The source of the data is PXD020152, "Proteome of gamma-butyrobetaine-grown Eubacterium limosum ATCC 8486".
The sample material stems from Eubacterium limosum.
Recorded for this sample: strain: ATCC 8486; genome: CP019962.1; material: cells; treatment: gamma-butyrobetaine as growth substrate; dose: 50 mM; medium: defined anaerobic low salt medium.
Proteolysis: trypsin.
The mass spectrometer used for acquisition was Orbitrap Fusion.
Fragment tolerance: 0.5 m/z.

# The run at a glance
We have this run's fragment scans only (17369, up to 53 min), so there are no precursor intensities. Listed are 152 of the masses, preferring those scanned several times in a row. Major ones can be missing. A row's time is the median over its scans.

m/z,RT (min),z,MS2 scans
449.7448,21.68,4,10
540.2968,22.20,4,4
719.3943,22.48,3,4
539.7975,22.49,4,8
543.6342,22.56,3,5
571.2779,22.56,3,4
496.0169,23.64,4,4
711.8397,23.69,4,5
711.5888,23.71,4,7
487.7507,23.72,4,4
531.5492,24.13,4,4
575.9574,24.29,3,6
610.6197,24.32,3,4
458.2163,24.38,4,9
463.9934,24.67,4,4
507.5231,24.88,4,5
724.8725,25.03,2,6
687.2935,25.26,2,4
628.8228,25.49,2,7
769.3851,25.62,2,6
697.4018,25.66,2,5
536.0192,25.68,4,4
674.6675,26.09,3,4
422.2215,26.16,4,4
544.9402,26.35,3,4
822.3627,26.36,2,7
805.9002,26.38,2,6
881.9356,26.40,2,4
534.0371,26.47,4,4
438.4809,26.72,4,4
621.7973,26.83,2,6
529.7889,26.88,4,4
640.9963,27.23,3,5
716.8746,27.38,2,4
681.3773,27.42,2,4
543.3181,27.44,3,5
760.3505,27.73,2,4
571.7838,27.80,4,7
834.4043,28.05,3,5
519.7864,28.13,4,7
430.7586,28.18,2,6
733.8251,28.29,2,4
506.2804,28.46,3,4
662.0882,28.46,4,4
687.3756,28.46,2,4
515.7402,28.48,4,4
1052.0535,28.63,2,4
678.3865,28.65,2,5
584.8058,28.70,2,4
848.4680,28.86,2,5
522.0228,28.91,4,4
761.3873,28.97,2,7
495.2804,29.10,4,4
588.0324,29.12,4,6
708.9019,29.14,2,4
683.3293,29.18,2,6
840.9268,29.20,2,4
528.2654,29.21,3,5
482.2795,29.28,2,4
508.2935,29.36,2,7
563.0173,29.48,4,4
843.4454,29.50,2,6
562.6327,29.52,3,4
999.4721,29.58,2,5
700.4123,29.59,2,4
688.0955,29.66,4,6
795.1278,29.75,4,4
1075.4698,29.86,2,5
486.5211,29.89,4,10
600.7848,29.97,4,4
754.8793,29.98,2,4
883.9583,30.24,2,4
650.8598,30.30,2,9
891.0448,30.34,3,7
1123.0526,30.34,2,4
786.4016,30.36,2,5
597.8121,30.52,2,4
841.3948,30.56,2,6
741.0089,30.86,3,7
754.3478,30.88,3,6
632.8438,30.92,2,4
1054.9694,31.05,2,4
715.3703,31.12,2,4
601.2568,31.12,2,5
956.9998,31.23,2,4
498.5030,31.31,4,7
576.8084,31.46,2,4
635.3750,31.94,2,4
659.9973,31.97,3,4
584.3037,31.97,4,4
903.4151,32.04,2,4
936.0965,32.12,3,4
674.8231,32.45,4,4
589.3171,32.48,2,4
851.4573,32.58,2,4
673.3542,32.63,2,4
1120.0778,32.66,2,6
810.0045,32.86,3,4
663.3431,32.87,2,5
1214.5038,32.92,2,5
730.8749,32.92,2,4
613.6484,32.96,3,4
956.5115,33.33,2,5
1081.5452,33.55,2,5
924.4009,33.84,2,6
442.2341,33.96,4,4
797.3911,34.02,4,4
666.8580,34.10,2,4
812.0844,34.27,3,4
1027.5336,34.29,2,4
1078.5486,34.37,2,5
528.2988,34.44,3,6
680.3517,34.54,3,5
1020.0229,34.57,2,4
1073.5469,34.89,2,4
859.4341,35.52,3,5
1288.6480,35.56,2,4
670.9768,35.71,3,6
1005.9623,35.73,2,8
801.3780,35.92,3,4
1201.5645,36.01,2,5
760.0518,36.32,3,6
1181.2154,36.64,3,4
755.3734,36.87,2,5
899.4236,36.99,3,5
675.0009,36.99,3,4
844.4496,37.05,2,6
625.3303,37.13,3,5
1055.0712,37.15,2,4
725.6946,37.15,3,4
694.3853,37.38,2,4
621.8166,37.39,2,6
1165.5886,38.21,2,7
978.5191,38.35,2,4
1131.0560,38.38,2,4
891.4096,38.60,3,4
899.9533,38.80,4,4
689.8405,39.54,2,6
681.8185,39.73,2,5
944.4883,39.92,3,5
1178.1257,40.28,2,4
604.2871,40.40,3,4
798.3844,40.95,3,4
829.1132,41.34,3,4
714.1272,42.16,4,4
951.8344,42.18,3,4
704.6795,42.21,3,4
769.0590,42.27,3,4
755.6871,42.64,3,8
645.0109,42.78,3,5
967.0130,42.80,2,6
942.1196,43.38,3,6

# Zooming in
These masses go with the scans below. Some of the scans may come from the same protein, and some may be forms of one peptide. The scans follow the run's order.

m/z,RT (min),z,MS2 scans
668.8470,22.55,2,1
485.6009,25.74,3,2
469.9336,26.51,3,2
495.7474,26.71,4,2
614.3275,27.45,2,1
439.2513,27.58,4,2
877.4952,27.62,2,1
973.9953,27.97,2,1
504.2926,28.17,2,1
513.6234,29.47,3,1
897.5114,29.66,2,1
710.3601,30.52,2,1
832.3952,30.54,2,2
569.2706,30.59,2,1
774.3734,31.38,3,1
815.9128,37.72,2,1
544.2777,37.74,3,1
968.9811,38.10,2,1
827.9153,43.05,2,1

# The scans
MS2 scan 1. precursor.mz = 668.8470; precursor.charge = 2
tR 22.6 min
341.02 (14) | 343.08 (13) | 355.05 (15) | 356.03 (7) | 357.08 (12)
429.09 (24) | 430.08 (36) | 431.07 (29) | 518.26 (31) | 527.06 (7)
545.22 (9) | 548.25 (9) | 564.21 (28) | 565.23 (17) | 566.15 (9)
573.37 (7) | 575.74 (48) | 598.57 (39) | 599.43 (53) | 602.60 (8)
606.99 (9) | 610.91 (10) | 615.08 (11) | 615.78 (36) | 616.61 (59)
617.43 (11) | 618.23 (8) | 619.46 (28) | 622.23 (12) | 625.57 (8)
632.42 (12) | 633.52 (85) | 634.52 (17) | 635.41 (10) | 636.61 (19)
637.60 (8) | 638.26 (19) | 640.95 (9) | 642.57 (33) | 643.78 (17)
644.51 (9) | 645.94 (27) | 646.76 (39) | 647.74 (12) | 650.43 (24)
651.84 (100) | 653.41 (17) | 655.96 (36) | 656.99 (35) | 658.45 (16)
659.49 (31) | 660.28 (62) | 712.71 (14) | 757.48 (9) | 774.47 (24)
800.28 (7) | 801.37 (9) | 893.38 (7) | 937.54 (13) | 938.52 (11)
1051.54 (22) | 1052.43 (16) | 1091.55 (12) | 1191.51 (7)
Assigned peaks: y_5 518.26; y_7 +QQ 774.47; y_8 +Y 937.54; y_9 +N 1051.54; y_10^2 +V 575.74; y_11^2 +S 619.46; b_10 1091.55; b_5-18 545.22; b_7-18 801.37; parent-18^2 660.28; y_9 13C 1052.43
Interpretation: VSVNYQQGSQVK (99%)
Protein: Penicillin-binding protein 1A (B2M23_19900, A0AAC9W4T1)

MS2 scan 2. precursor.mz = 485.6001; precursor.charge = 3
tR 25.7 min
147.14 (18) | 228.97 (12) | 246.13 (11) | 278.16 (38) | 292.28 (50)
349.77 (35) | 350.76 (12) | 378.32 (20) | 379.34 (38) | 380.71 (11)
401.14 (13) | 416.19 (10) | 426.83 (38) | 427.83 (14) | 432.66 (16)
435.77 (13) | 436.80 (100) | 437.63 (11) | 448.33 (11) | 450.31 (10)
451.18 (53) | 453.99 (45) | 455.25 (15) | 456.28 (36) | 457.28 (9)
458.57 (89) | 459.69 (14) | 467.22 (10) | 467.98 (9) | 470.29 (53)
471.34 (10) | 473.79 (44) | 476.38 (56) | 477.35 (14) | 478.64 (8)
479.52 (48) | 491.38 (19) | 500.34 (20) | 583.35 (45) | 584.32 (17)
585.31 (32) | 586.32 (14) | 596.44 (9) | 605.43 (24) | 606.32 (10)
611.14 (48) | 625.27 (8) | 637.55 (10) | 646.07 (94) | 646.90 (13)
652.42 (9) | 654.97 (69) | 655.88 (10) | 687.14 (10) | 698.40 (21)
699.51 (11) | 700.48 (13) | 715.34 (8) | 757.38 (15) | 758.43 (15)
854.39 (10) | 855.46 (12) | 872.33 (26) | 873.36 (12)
Assigned peaks: y_1 +K 147.14; y_2 +V 246.13; y_4 +PL 456.28; y_5 +E 585.31; y_6 +D 700.48; y_7 +G 757.38; y_7^2 379.34; y_8 +D 872.33; y_8^2 436.80; b_4 470.29; b_5 +I 583.35; b_5^2 292.28; b_6 +D 698.40; b_6^2 349.77; b_7^2 +G 378.32; b_8^2 +D 435.77; b_9^2 +E 500.34; b_12^2 +PLV 654.97; b_8-18^2 426.83; b_9-18^2 491.38; b_11-18^2 596.44; b_11^2 or y_11-18^2 605.43; parent-18^3 479.52; y_4 13C 457.28; b_4 13C 471.34; b_5 13C 584.32; y_5 13C 586.32; b_6 13C 699.51; y_8 13C 873.36
Interpretation: AREIIDGDEPLVK (99%)
Protein: DNA-directed RNA polymerase subunit omega (rpoZ, A0AAC9QUC9)

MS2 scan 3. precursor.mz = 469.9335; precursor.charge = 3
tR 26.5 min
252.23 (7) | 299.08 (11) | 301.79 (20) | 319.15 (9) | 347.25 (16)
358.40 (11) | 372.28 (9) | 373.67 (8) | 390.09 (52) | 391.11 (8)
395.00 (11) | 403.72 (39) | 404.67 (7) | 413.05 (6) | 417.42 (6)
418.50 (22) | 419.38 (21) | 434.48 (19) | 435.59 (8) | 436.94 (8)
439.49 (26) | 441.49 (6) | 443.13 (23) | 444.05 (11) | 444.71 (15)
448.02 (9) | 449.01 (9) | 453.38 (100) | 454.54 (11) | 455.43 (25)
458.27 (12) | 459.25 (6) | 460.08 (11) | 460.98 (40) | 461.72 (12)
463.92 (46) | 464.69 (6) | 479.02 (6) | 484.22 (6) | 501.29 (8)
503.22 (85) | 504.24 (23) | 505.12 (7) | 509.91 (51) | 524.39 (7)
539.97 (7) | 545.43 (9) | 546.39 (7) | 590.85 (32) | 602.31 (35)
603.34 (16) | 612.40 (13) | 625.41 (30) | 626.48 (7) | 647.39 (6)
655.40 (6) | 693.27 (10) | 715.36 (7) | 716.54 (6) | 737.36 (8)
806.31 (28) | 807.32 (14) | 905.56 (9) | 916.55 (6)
Assigned peaks: y_3 +TAK 319.15; y_4 +A 390.09; y_5 +L 503.22; y_5^2 252.23; y_6 +V 602.31; y_6^2 301.79; y_7 +L 715.36; y_7^2 358.40; y_11^2 625.41; b_6 693.27; b_6^2 347.25; b_7 +L 806.31; b_7^2 403.72; b_8 +V 905.56; b_8^2 453.38; b_9^2 +L 509.91; b_10^2 +A 545.43; parent-18^3 463.92; y_4 13C 391.11; y_6 13C 603.34; b_7 13C 807.32
Interpretation: ASNKYELVLATAK (99%)
Protein: DNA-directed RNA polymerase subunit omega (rpoZ, A0AAC9QUC9)

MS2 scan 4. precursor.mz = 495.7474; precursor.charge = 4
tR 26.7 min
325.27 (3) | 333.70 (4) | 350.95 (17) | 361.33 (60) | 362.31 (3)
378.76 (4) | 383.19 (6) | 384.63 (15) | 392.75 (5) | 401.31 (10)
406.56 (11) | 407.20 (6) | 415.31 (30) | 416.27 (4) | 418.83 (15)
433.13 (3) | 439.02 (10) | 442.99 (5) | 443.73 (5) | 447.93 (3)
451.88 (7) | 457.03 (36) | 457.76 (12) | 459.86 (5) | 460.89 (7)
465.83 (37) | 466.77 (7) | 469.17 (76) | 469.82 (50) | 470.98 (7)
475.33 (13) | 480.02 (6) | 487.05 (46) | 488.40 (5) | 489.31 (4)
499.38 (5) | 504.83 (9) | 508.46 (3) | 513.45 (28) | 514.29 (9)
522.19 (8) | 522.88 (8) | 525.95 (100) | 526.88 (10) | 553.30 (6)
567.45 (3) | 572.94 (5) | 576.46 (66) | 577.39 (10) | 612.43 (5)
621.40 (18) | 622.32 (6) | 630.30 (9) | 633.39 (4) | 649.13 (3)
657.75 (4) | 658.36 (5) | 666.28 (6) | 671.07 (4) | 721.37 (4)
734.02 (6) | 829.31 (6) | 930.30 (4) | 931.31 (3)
Assigned peaks: nothing assigned
Interpretation: unidentified

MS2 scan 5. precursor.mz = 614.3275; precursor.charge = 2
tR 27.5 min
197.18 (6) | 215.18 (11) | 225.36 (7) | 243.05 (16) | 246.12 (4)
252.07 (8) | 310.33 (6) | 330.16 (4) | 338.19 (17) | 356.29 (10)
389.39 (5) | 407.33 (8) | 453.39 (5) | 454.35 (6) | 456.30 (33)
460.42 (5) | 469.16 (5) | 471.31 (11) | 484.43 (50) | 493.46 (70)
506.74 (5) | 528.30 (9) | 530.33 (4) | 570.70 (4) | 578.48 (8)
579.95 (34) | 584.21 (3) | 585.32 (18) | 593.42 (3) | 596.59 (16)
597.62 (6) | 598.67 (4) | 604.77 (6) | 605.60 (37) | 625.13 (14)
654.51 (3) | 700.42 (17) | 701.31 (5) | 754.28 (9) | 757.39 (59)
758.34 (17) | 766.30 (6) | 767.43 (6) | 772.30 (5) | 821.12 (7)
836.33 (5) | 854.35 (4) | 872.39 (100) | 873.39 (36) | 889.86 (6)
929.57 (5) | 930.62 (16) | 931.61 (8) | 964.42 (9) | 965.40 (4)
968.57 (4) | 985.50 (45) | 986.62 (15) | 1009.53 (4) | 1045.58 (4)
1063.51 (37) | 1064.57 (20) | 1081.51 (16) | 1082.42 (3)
Compared with scan 2, this peptide measures about 227.14 Da lighter. The peaks in common include that scan's y_2, y_4, y_5, y_6, y_7 and y_8. Moved by the same mass: scan 2's b_4 to 243.05 (b_2 here), b_5 to 356.29 (b_3 here), b_6 to 471.31 (b_4 here).
Assigned peaks: y_2 +VK 246.12; y_4 +PL 456.30; y_5 +E 585.32; y_6 +D 700.42; y_7 +G 757.39; y_8 +D 872.39; y_9 +I 985.50; y_9^2 493.46; b_2 +EI 243.05; b_3 +I 356.29; b_4 +D 471.31; b_5 +G 528.30; b_7 +DE 772.30; b_10 +PLV 1081.51; y_8-18 854.35; y_9-17 968.57; y_9-18^2 484.43; b_3-18 338.19; b_7-18 754.28; b_9-18 964.42; b_10-18 1063.51; a_2 215.18; parent-18^2 605.60; y_6 13C 701.31; y_7 13C 758.34; y_8 13C 873.39; b_9-18 13C 965.40; y_9 13C 986.62; b_10-18 13C 1064.57; b_10 13C 1082.42
Interpretation: EIIDGDEPLVK (99%)
Protein: DNA-directed RNA polymerase subunit omega (rpoZ, A0AAC9QUC9)

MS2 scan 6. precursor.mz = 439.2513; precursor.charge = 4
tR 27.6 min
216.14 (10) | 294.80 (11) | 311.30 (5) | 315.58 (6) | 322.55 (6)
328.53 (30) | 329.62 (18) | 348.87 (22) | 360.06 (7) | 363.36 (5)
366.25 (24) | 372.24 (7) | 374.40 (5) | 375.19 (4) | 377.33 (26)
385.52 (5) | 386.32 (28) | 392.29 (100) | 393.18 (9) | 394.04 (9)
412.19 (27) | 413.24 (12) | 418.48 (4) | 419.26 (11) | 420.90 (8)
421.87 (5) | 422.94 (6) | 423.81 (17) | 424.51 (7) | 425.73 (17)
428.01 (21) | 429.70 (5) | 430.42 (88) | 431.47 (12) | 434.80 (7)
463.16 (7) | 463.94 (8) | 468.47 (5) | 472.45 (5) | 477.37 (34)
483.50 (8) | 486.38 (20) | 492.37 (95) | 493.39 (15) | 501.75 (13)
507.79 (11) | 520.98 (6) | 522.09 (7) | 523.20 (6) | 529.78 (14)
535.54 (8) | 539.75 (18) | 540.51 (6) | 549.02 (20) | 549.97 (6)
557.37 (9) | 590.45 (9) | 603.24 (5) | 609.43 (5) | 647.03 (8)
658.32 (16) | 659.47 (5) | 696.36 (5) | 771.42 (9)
Assigned peaks: y_3 +HIR 425.73; y_9^2 492.37; y_10^2 +L 549.02
Interpretation: SKLDLTLTVSSSPHIR (99%)
Protein: Ion-translocating oxidoreductase complex subunit D (rnfD, A0AAC9QXP9)

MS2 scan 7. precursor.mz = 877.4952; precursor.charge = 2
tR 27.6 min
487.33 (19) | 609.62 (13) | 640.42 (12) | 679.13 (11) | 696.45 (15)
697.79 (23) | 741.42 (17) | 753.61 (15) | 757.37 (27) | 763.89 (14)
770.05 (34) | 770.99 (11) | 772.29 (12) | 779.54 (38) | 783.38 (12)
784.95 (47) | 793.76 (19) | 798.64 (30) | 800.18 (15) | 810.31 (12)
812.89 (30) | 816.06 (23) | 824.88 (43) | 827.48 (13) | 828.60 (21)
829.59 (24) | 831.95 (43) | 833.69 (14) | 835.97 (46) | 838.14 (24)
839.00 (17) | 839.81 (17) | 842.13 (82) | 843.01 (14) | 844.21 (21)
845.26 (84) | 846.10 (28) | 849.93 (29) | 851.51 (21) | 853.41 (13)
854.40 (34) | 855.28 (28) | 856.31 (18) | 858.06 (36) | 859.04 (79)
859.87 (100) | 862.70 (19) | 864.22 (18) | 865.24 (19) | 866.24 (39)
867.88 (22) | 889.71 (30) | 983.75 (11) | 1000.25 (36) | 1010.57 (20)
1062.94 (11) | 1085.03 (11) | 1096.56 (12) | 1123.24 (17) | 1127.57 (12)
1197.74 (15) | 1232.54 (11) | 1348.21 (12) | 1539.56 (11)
Assigned peaks: y_6 696.45; y_7 +S 783.38; y_9 +TV 983.75; y_10 +L 1096.56; y_11 +T 1197.74; y_14^2 +LDL 770.05; b_12 1232.54; b_6-18 640.42; b_8-18 854.40; b_11-18 1127.57
Interpretation: SKLDLTLTVSSSPHIR (99%)
Protein: Ion-translocating oxidoreductase complex subunit D (rnfD, A0AAC9QXP9)

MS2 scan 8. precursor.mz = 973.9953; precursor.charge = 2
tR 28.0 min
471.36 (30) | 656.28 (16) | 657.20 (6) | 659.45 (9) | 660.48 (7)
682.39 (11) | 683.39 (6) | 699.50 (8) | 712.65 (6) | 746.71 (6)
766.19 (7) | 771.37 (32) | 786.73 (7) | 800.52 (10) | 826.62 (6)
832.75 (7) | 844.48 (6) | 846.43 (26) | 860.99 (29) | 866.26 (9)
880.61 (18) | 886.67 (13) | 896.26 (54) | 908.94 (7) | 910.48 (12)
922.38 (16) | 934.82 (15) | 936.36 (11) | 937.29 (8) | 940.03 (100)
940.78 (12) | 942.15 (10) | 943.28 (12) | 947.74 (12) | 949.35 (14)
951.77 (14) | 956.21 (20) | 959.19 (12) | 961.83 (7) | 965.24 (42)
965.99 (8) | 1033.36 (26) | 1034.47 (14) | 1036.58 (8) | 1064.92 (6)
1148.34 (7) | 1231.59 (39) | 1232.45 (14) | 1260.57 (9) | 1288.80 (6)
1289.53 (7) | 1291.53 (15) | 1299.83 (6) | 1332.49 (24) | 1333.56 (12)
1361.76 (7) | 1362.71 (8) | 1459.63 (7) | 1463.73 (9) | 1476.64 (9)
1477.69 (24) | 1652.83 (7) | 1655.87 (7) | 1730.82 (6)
Assigned peaks: y_5 471.36; y_7 +GQ 656.28; y_8 +D 771.37; y_10 +YV 1033.36; y_12 +NI 1260.57; y_13 +T 1361.76; y_17^2 846.43; b_13 1291.53; b_15 +GQ 1476.64; y_19-18^2 936.36; b_15-17 1459.63; b_17-17 1655.87; y_18^2 or b_10-18 896.26; parent-18^2 965.24; y_7 13C 657.20; y_10 13C 1034.47
Interpretation: GVVN(+0.98)GGTTNIYVDGQPVAGK (50%); alternatively GVVNGGTTN(+0.98)IYVDGQPVAGK (10%); alternatively something unlisted (40%)
The peaks do not settle the modification site.
Protein: Penicillin-binding protein 1A (B2M23_19900, A0AAC9W4T1), if the peptide is right

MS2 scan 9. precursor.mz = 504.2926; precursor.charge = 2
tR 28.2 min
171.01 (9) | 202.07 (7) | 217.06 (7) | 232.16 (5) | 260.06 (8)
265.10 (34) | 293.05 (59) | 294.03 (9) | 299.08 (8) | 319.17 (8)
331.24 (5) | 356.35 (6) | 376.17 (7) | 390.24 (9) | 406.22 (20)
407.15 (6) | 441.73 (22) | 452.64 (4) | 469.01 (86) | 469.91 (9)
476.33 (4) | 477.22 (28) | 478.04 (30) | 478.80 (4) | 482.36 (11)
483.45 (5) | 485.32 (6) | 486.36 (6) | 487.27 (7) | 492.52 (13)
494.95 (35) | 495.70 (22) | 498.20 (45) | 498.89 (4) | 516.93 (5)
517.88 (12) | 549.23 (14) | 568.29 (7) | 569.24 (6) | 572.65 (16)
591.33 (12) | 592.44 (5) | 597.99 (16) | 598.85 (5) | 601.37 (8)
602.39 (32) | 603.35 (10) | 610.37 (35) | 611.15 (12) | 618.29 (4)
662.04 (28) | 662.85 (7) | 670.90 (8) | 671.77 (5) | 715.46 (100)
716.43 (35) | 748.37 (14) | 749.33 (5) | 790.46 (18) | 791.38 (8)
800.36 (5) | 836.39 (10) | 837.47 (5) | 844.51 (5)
Relative to scan 3, this peptide measures about 400.21 Da lighter. Recurring here: scan 3's y_3, y_4, y_6 and y_7. Moved by the same mass: scan 3's b_6 to 293.05 (b_2 here), b_7 to 406.22 (b_3 here).
Assigned peaks: y_3 +TAK 319.17; y_4 +A 390.24; y_6 +VL 602.39; y_7 +L 715.46; y_8 +E 844.51; b_2 +YE 293.05; b_3 +L 406.22; b_5 +VL 618.29; b_7 +AT 790.46; y_5-18 485.32; b_4-18 487.27; a_2 265.10; parent-18^2 494.95; b_3 13C 407.15; y_6 13C 603.35; y_7 13C 716.43; b_7 13C 791.38
Interpretation: YELVLATAK (99%)
Protein: DNA-directed RNA polymerase subunit omega (rpoZ, A0AAC9QUC9)

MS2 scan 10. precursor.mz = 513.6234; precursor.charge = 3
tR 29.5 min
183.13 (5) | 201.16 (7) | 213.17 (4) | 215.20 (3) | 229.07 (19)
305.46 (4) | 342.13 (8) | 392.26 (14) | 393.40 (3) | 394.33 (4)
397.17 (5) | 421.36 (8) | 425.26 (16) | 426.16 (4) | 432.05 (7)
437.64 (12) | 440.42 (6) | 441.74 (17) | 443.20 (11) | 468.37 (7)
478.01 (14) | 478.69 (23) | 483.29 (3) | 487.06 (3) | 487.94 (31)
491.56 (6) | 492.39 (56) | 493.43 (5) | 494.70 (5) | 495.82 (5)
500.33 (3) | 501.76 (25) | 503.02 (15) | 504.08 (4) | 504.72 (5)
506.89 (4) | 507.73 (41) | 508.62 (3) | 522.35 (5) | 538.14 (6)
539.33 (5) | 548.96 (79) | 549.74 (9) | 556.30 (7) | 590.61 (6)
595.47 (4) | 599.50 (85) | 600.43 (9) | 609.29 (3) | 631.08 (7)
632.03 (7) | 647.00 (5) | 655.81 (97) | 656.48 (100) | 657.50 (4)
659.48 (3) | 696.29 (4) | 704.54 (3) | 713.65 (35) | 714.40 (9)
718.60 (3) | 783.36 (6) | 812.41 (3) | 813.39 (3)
Compared with scan 6, this peptide measures about 215.13 Da lighter. The peaks in common include scan 6's y_3, y_9^2 and y_10^2.
Assigned peaks: y_3 +HIR 425.26; y_4 +P 522.35; y_5 +S 609.29; y_6 +S 696.29; y_7 +S 783.36; y_7^2 392.26; y_8^2 +V 441.74; y_9^2 +T 492.39; y_10^2 +L 548.96; y_11^2 +T 599.50; y_12^2 +L 655.81; y_12^3 437.64; y_13^2 +D 713.65; b_2 +LD 229.07; b_3 +L 342.13; b_4 +T 443.20; b_5 +L 556.30; a_2 201.16; parent-18^3 507.73; y_3 13C 426.16
Interpretation: LDLTLTVSSSPHIR (99%)
Protein: Ion-translocating oxidoreductase complex subunit D (rnfD, A0AAC9QXP9)

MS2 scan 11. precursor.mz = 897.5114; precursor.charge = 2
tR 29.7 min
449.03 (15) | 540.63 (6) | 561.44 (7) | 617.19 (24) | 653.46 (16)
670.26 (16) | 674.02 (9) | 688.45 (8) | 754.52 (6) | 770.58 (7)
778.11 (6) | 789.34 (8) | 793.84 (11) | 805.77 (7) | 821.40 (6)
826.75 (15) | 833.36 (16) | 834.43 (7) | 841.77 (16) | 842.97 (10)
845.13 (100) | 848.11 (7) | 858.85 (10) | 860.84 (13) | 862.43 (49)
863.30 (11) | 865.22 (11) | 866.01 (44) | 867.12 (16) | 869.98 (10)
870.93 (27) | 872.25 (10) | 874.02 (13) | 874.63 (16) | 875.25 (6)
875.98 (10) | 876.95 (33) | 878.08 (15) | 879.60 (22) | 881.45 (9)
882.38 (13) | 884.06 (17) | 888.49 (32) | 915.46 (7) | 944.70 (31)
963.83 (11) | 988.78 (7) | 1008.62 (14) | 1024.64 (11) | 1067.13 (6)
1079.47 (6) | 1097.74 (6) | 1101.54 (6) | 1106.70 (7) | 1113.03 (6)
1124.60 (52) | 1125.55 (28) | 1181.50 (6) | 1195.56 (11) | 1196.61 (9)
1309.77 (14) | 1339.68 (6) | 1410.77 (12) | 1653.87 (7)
Assigned peaks: y_7 617.19; y_8 +A 688.45; y_12 1124.60; y_13 +A 1195.56; y_14 +N 1309.77; y_15 +T 1410.77; b_7 670.26; b_7-17 653.46; b_9-18 862.43; parent-18^2 888.49; b_9-18 13C 863.30; y_12 13C 1125.55; y_13 13C 1196.61
Interpretation: IAAQTNAPILLAGPTGTGK (90%)
Protein: Sigma-54-dependent Fis family transcriptional regulator (B2M23_07985, A0AAC9QTN6)

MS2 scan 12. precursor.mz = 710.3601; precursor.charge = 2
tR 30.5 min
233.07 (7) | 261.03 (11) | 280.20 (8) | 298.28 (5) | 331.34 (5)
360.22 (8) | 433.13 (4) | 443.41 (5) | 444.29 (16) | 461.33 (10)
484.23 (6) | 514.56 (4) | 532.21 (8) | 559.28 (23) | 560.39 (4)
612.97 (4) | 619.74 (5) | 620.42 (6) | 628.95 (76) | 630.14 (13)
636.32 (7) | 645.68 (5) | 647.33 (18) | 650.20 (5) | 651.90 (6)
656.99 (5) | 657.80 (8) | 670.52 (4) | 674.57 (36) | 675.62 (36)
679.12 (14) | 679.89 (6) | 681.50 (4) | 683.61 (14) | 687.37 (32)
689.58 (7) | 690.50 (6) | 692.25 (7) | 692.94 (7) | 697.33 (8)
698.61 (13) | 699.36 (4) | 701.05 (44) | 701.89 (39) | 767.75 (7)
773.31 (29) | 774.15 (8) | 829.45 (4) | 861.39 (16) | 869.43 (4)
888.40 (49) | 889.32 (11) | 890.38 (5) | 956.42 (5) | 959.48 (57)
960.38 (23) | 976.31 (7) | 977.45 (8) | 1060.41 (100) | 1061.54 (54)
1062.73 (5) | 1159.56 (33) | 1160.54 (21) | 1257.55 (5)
Assigned peaks: y_4 444.29; y_5 +D 559.28; y_6 +D 674.57; y_7 +V 773.31; y_8 +D 888.40; y_9 +A 959.48; y_10 +T 1060.41; y_11 +V 1159.56; y_12^2 +P 628.95; b_2 +YP 261.03; b_3 +V 360.22; b_4 +T 461.33; b_5 +A 532.21; b_6 +D 647.33; b_8 +VD 861.39; b_9 +D 976.31; a_2 233.07; a_4 433.13; parent-18^2 701.05; y_5 13C 560.39; y_7 13C 774.15; y_8 13C 889.32; y_9 13C 960.38; y_10 13C 1061.54; y_11 13C 1160.54
Interpretation: YPVTADVDDIVGR (99%)
Protein: Xaa-His dipeptidase (B2M23_16060, A0AAC9QWA9)

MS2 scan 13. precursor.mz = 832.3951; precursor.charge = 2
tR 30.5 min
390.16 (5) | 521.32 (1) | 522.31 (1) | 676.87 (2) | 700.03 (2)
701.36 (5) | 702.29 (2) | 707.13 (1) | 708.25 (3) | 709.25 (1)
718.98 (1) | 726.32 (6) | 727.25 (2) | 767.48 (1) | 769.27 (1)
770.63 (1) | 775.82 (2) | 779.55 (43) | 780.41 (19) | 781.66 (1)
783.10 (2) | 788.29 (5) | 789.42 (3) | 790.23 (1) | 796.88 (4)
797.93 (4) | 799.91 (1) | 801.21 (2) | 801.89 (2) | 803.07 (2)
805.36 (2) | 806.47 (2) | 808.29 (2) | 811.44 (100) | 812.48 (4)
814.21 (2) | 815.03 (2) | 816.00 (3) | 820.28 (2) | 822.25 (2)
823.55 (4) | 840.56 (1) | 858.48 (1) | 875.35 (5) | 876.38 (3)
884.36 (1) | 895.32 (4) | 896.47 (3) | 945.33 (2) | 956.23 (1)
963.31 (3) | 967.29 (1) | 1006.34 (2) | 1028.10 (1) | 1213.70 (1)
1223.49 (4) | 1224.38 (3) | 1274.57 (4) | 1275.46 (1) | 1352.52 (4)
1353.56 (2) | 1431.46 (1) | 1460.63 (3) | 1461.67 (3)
Assigned peaks: y_3 +WGK 390.16; y_6 +PDV 701.36; y_7 +S 788.29; y_8 +S 875.35; y_9 +M 1006.34; y_11 +GC(+57.02) 1223.49; y_12 +E 1352.52; y_13^2 +V 726.32; b_8 876.38; b_9 +S 963.31; b_12 +PDV 1274.57; b_13 +W 1460.63; parent-18^2 823.55; y_6 13C 702.29; y_11 13C 1224.38; b_12 13C 1275.46; y_12 13C 1353.56; b_13 13C 1461.67
Interpretation: IVVEGC(+57.02)MSSPDVWGK (99%)
Protein: Peptide deformylase (def, A0AAC9QTL8)

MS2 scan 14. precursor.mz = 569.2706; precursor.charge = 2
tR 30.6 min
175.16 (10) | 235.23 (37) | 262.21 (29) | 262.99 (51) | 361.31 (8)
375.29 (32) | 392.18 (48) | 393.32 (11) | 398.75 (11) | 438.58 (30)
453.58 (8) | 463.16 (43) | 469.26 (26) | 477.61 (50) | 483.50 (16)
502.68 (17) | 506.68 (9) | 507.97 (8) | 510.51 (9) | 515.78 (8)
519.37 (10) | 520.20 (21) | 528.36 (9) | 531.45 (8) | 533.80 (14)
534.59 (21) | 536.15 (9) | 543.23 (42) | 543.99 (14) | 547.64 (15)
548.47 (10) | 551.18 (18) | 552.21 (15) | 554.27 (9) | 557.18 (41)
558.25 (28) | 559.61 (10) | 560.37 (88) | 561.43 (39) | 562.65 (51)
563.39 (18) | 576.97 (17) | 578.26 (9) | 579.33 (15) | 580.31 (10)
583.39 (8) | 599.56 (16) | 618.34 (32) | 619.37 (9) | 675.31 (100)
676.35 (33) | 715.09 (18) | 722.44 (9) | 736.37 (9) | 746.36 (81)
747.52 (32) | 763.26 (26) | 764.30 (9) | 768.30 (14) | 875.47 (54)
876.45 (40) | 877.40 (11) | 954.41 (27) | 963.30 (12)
Assigned peaks: y_1 +R 175.16; y_2 +S 262.21; y_3 +I 375.29; y_5 +GW 618.34; y_6 +G 675.31; y_7 +A 746.36; y_8 +E 875.47; b_2 +DF 262.99; b_3 +E 392.18; b_4 +A 463.16; b_5 +G 520.20; b_7 +GW 763.26; a_2 235.23; parent-18^2 560.37; b_3 13C 393.32; y_5 13C 619.37; y_6 13C 676.35; y_7 13C 747.52; b_7 13C 764.30
Interpretation: DFEAGGWISR (99%)
Protein: Phosphatidylethanolamine-binding protein (B2M23_01995, A0AAC9QRS5)

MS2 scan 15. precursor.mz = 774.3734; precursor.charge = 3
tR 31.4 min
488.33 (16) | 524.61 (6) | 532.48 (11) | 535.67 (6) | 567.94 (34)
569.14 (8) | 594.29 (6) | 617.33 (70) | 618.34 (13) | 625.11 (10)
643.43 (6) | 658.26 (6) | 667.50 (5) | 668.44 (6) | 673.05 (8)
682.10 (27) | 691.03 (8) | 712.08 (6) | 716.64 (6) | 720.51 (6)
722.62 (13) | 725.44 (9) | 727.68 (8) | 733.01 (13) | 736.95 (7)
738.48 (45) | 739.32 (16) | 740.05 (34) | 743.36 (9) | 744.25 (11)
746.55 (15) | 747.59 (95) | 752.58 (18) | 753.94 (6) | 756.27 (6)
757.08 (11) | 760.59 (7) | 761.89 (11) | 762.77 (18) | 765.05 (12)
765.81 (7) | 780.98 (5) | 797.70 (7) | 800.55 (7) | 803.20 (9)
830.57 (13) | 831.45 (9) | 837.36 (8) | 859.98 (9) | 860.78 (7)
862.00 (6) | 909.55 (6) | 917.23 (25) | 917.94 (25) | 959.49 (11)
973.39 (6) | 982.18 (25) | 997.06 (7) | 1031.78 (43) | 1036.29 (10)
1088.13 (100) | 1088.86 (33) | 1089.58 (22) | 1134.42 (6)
Assigned peaks: y_4 488.33; y_6 +DL 716.64; y_7 +N 830.57; y_8 +E 959.49; y_9 +E 1088.86; y_10^2 +V 594.29; y_13^2 +VDA 736.95; b_9^2 532.48; b_10 +A 1134.42; b_10^2 567.94; b_11^2 +V 617.33; b_12^2 +E 682.10; b_13^2 +E 746.55; b_17^2 982.18; b_18^2 +V 1031.78; b_19^2 +L 1088.13
Interpretation: DHISHC(+57.02)VVDAVEENDLEVLK (99%)
Protein: Metal-sensing transcriptional repressor (PTZ04_05705, A0ABT5ULZ6)

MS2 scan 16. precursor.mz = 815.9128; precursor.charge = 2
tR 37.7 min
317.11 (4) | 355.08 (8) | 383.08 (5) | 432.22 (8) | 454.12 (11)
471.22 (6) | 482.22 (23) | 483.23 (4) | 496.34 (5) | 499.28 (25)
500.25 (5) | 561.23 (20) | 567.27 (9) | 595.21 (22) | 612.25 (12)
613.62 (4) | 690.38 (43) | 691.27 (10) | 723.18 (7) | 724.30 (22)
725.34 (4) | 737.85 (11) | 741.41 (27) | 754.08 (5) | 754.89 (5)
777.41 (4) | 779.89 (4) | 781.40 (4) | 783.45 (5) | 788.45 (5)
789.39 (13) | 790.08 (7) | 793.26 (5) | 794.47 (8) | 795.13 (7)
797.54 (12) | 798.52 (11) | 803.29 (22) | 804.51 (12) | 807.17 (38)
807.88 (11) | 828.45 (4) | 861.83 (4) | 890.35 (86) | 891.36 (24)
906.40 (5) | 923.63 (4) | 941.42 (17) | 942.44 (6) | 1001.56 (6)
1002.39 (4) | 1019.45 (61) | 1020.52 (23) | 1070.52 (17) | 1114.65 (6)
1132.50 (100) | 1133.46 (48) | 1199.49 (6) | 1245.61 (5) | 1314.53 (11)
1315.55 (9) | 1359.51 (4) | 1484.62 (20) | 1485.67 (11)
Assigned peaks: y_3 +GIK 317.11; y_4 +D 432.22; y_5 +E 561.23; y_6 +E 690.38; y_7 +L 803.29; y_8 +S 890.35; y_9 +E 1019.45; y_10 +L 1132.50; y_10^2 567.27; y_11 +I 1245.61; y_12 +N 1359.51; y_13^2 +D 737.85; b_5 499.28; b_6 +L 612.25; b_7 +E 741.41; b_8 +S 828.45; b_9 +L 941.42; b_10 +E 1070.52; b_11 +E 1199.49; b_12 +D 1314.53; b_14 +GI 1484.62; y_9-18 1001.56; y_10-18 1114.65; b_5-17 482.22; b_6-17 595.21; b_7-17 724.30; a_5 471.22; parent-18^2 807.17; b_5-17 13C 483.23; b_5 13C 500.25; y_6 13C 691.27; b_7-17 13C 725.34; y_8 13C 891.36; b_9 13C 942.44; y_9 13C 1020.52; y_10 13C 1133.46; b_12 13C 1315.55; b_14 13C 1485.67
Interpretation: GVDNILESLEEDGIK (99%)
Protein: Glutathione biosynthesis bifunctional protein GshAB (gshAB, A0AAC9QQL2)

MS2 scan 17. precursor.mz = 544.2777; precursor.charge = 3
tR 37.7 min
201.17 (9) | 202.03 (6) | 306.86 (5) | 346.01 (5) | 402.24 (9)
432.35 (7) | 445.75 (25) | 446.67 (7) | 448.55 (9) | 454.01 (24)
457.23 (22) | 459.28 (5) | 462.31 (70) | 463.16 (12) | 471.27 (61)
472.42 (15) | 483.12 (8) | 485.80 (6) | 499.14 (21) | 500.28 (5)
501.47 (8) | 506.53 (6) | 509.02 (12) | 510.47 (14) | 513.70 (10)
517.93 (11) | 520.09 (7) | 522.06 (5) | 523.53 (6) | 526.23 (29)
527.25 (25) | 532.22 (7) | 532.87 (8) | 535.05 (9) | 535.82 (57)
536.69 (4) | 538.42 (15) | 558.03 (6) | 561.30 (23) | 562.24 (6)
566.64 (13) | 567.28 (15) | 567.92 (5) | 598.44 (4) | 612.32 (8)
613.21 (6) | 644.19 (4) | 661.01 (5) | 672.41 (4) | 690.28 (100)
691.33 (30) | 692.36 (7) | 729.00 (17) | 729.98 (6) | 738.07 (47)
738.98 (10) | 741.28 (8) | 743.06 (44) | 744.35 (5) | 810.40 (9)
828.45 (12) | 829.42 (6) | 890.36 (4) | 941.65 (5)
Same neutral mass as scan 16, at another charge and at about the same time. Recurring here: that scan's b_8, b_9, y_4, y_5, y_6, y_8, y_10^2 and y_13^2.
Assigned peaks: y_4 432.35; y_5 +E 561.30; y_6 +E 690.28; y_7^2 +L 402.24; y_8 +S 890.36; y_8^2 445.75; y_9^2 +E 510.47; y_10^2 +L 567.28; y_13^2 +DNI 738.07; b_5 499.14; b_6 +L 612.32; b_7 +E 741.28; b_8 +S 828.45; b_9 +L 941.65; b_9^2 471.27; b_10^2 +E 535.82; b_14^2 743.06; y_13-18^2 729.00; b_8-18 810.40; b_9-18^2 462.31; parent-18^3 538.42; b_5 13C 500.28; y_5 13C 562.24; y_6 13C 691.33; b_8 13C 829.42
Interpretation: GVDNILESLEEDGIK (99%)
Protein: Glutathione biosynthesis bifunctional protein GshAB (gshAB, A0AAC9QQL2)

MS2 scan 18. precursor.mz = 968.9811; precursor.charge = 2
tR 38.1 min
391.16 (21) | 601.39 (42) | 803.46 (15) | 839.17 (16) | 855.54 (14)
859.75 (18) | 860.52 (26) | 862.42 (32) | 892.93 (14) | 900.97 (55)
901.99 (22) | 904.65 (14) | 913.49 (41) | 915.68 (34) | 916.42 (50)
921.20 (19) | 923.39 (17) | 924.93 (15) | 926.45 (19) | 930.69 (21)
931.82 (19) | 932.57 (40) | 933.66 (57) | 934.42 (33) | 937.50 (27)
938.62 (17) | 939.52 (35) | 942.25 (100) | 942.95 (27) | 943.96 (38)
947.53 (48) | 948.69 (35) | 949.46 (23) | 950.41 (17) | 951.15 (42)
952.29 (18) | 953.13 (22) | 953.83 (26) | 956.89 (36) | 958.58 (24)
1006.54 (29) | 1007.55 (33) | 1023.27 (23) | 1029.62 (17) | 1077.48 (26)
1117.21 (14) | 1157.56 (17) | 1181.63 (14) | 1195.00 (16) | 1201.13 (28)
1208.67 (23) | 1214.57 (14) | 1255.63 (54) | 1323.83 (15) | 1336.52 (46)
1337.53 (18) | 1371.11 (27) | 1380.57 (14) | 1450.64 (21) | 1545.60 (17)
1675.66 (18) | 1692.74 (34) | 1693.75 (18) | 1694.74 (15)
Assigned peaks: y_3 +FPK 391.16; y_7 862.42; y_9 +GS 1006.54; y_10 +A 1077.48; y_13 +EDE 1450.64; b_14 1545.60; b_15 +F 1692.74; b_11-18 1157.56; b_15 13C 1693.75
Interpretation: ISVWEDEAGSTWLAFPK selected as M+1 (85%); alternatively something unlisted (15%)
Protein: DUF302 domain-containing protein (PTZ04_09850, A0ABT5UQ69)

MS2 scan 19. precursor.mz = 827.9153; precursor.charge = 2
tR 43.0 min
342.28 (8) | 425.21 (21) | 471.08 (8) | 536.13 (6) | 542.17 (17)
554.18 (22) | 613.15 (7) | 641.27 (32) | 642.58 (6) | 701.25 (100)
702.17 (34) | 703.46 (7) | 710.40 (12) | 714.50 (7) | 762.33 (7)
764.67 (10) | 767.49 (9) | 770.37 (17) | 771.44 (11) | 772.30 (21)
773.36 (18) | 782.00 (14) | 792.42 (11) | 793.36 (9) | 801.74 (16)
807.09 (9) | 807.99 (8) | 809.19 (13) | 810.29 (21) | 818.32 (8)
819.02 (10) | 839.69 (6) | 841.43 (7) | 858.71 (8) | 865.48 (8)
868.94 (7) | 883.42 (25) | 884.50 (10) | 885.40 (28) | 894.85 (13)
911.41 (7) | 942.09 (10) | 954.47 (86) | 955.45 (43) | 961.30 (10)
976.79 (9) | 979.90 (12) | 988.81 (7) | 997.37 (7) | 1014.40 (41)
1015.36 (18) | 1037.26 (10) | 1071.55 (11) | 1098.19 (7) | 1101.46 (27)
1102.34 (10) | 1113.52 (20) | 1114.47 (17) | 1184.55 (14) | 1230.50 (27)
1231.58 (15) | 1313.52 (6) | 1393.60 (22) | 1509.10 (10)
Assigned peaks: y_3 +YDK 425.21; y_4 +E 554.18; y_5 +F 701.25; y_6 +A 772.30; y_7 +I 885.40; y_8 +E 1014.40; y_9 +V 1113.52; y_10 +A 1184.55; y_11 +E 1313.52; b_3 +DLL 342.28; b_4 +E 471.08; b_5 +A 542.17; b_6 +V 641.27; b_7 +E 770.37; b_8 +I 883.42; b_9 +A 954.47; b_10 +F 1101.46; b_11 +E 1230.50; b_12 +Y 1393.60; y_4-18 536.13; y_8-17 997.37; b_8-18 865.48; a_6 613.15; parent-18^2 819.02; y_5 13C 702.17; b_8 13C 884.50; b_9 13C 955.45; y_8 13C 1015.36; b_10 13C 1102.34; y_9 13C 1114.47; b_11 13C 1231.58
Interpretation: DLLEAVEIAFEYDK (99%)
Protein: Glutathione biosynthesis bifunctional protein GshAB (gshAB, A0AAC9QQL2)

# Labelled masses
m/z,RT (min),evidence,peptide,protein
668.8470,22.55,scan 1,VSVNYQQGSQVK,Penicillin-binding protein 1A (A0AAC9W4T1)
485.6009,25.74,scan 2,AREIIDGDEPLVK,rpoZ
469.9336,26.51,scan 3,ASNKYELVLATAK,rpoZ
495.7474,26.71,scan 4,unassigned,-
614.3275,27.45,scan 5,EIIDGDEPLVK,rpoZ
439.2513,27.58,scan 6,SKLDLTLTVSSSPHIR,rnfD
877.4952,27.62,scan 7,SKLDLTLTVSSSPHIR,rnfD
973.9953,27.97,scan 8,GVVN(+0.98)GGTTNIYVDGQPVAGK (uncertain),"Penicillin-binding protein 1A (A0AAC9W4T1), if the peptide is right"
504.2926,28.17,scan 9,YELVLATAK,rpoZ
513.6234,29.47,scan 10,LDLTLTVSSSPHIR,rnfD
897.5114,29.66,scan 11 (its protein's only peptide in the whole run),IAAQTNAPILLAGPTGTGK,Sigma-54-dependent Fis family transcriptional regulator (A0AAC9QTN6) (rests on one peptide)
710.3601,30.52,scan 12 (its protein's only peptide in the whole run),YPVTADVDDIVGR,Xaa-His dipeptidase (A0AAC9QWA9) (rests on one peptide)
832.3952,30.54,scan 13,IVVEGC(+57.02)MSSPDVWGK,def
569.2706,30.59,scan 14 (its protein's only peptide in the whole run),DFEAGGWISR,Phosphatidylethanolamine-binding protein (A0AAC9QRS5) (rests on one peptide)
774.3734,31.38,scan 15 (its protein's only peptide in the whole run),DHISHC(+57.02)VVDAVEENDLEVLK,Metal-sensing transcriptional repressor (A0ABT5ULZ6) (rests on one peptide)
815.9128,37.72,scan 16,GVDNILESLEEDGIK,gshAB
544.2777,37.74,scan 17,GVDNILESLEEDGIK,gshAB
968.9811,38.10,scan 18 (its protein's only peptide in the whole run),ISVWEDEAGSTWLAFPK selected as M+1,DUF302 domain-containing protein (A0ABT5UQ69) (rests on one peptide)
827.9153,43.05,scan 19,DLLEAVEIAFEYDK,gshAB

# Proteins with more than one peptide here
- Scans 2, 3, 5 and 9: 4 peptides of DNA-directed RNA polymerase subunit omega (rpoZ, A0AAC9QUC9). These scans cover residues 26-38 and 40-52 of its 110 residues.
- Scans 6, 7 and 10: 2 peptides of Ion-translocating oxidoreductase complex subunit D (rnfD, A0AAC9QXP9). These scans cover residues 2-17 of its 326 residues.
- Scans 16, 17 and 19: 2 peptides of Glutathione biosynthesis bifunctional protein GshAB (gshAB, A0AAC9QQL2). These scans cover residues 281-295 and 571-584 of its 771 residues.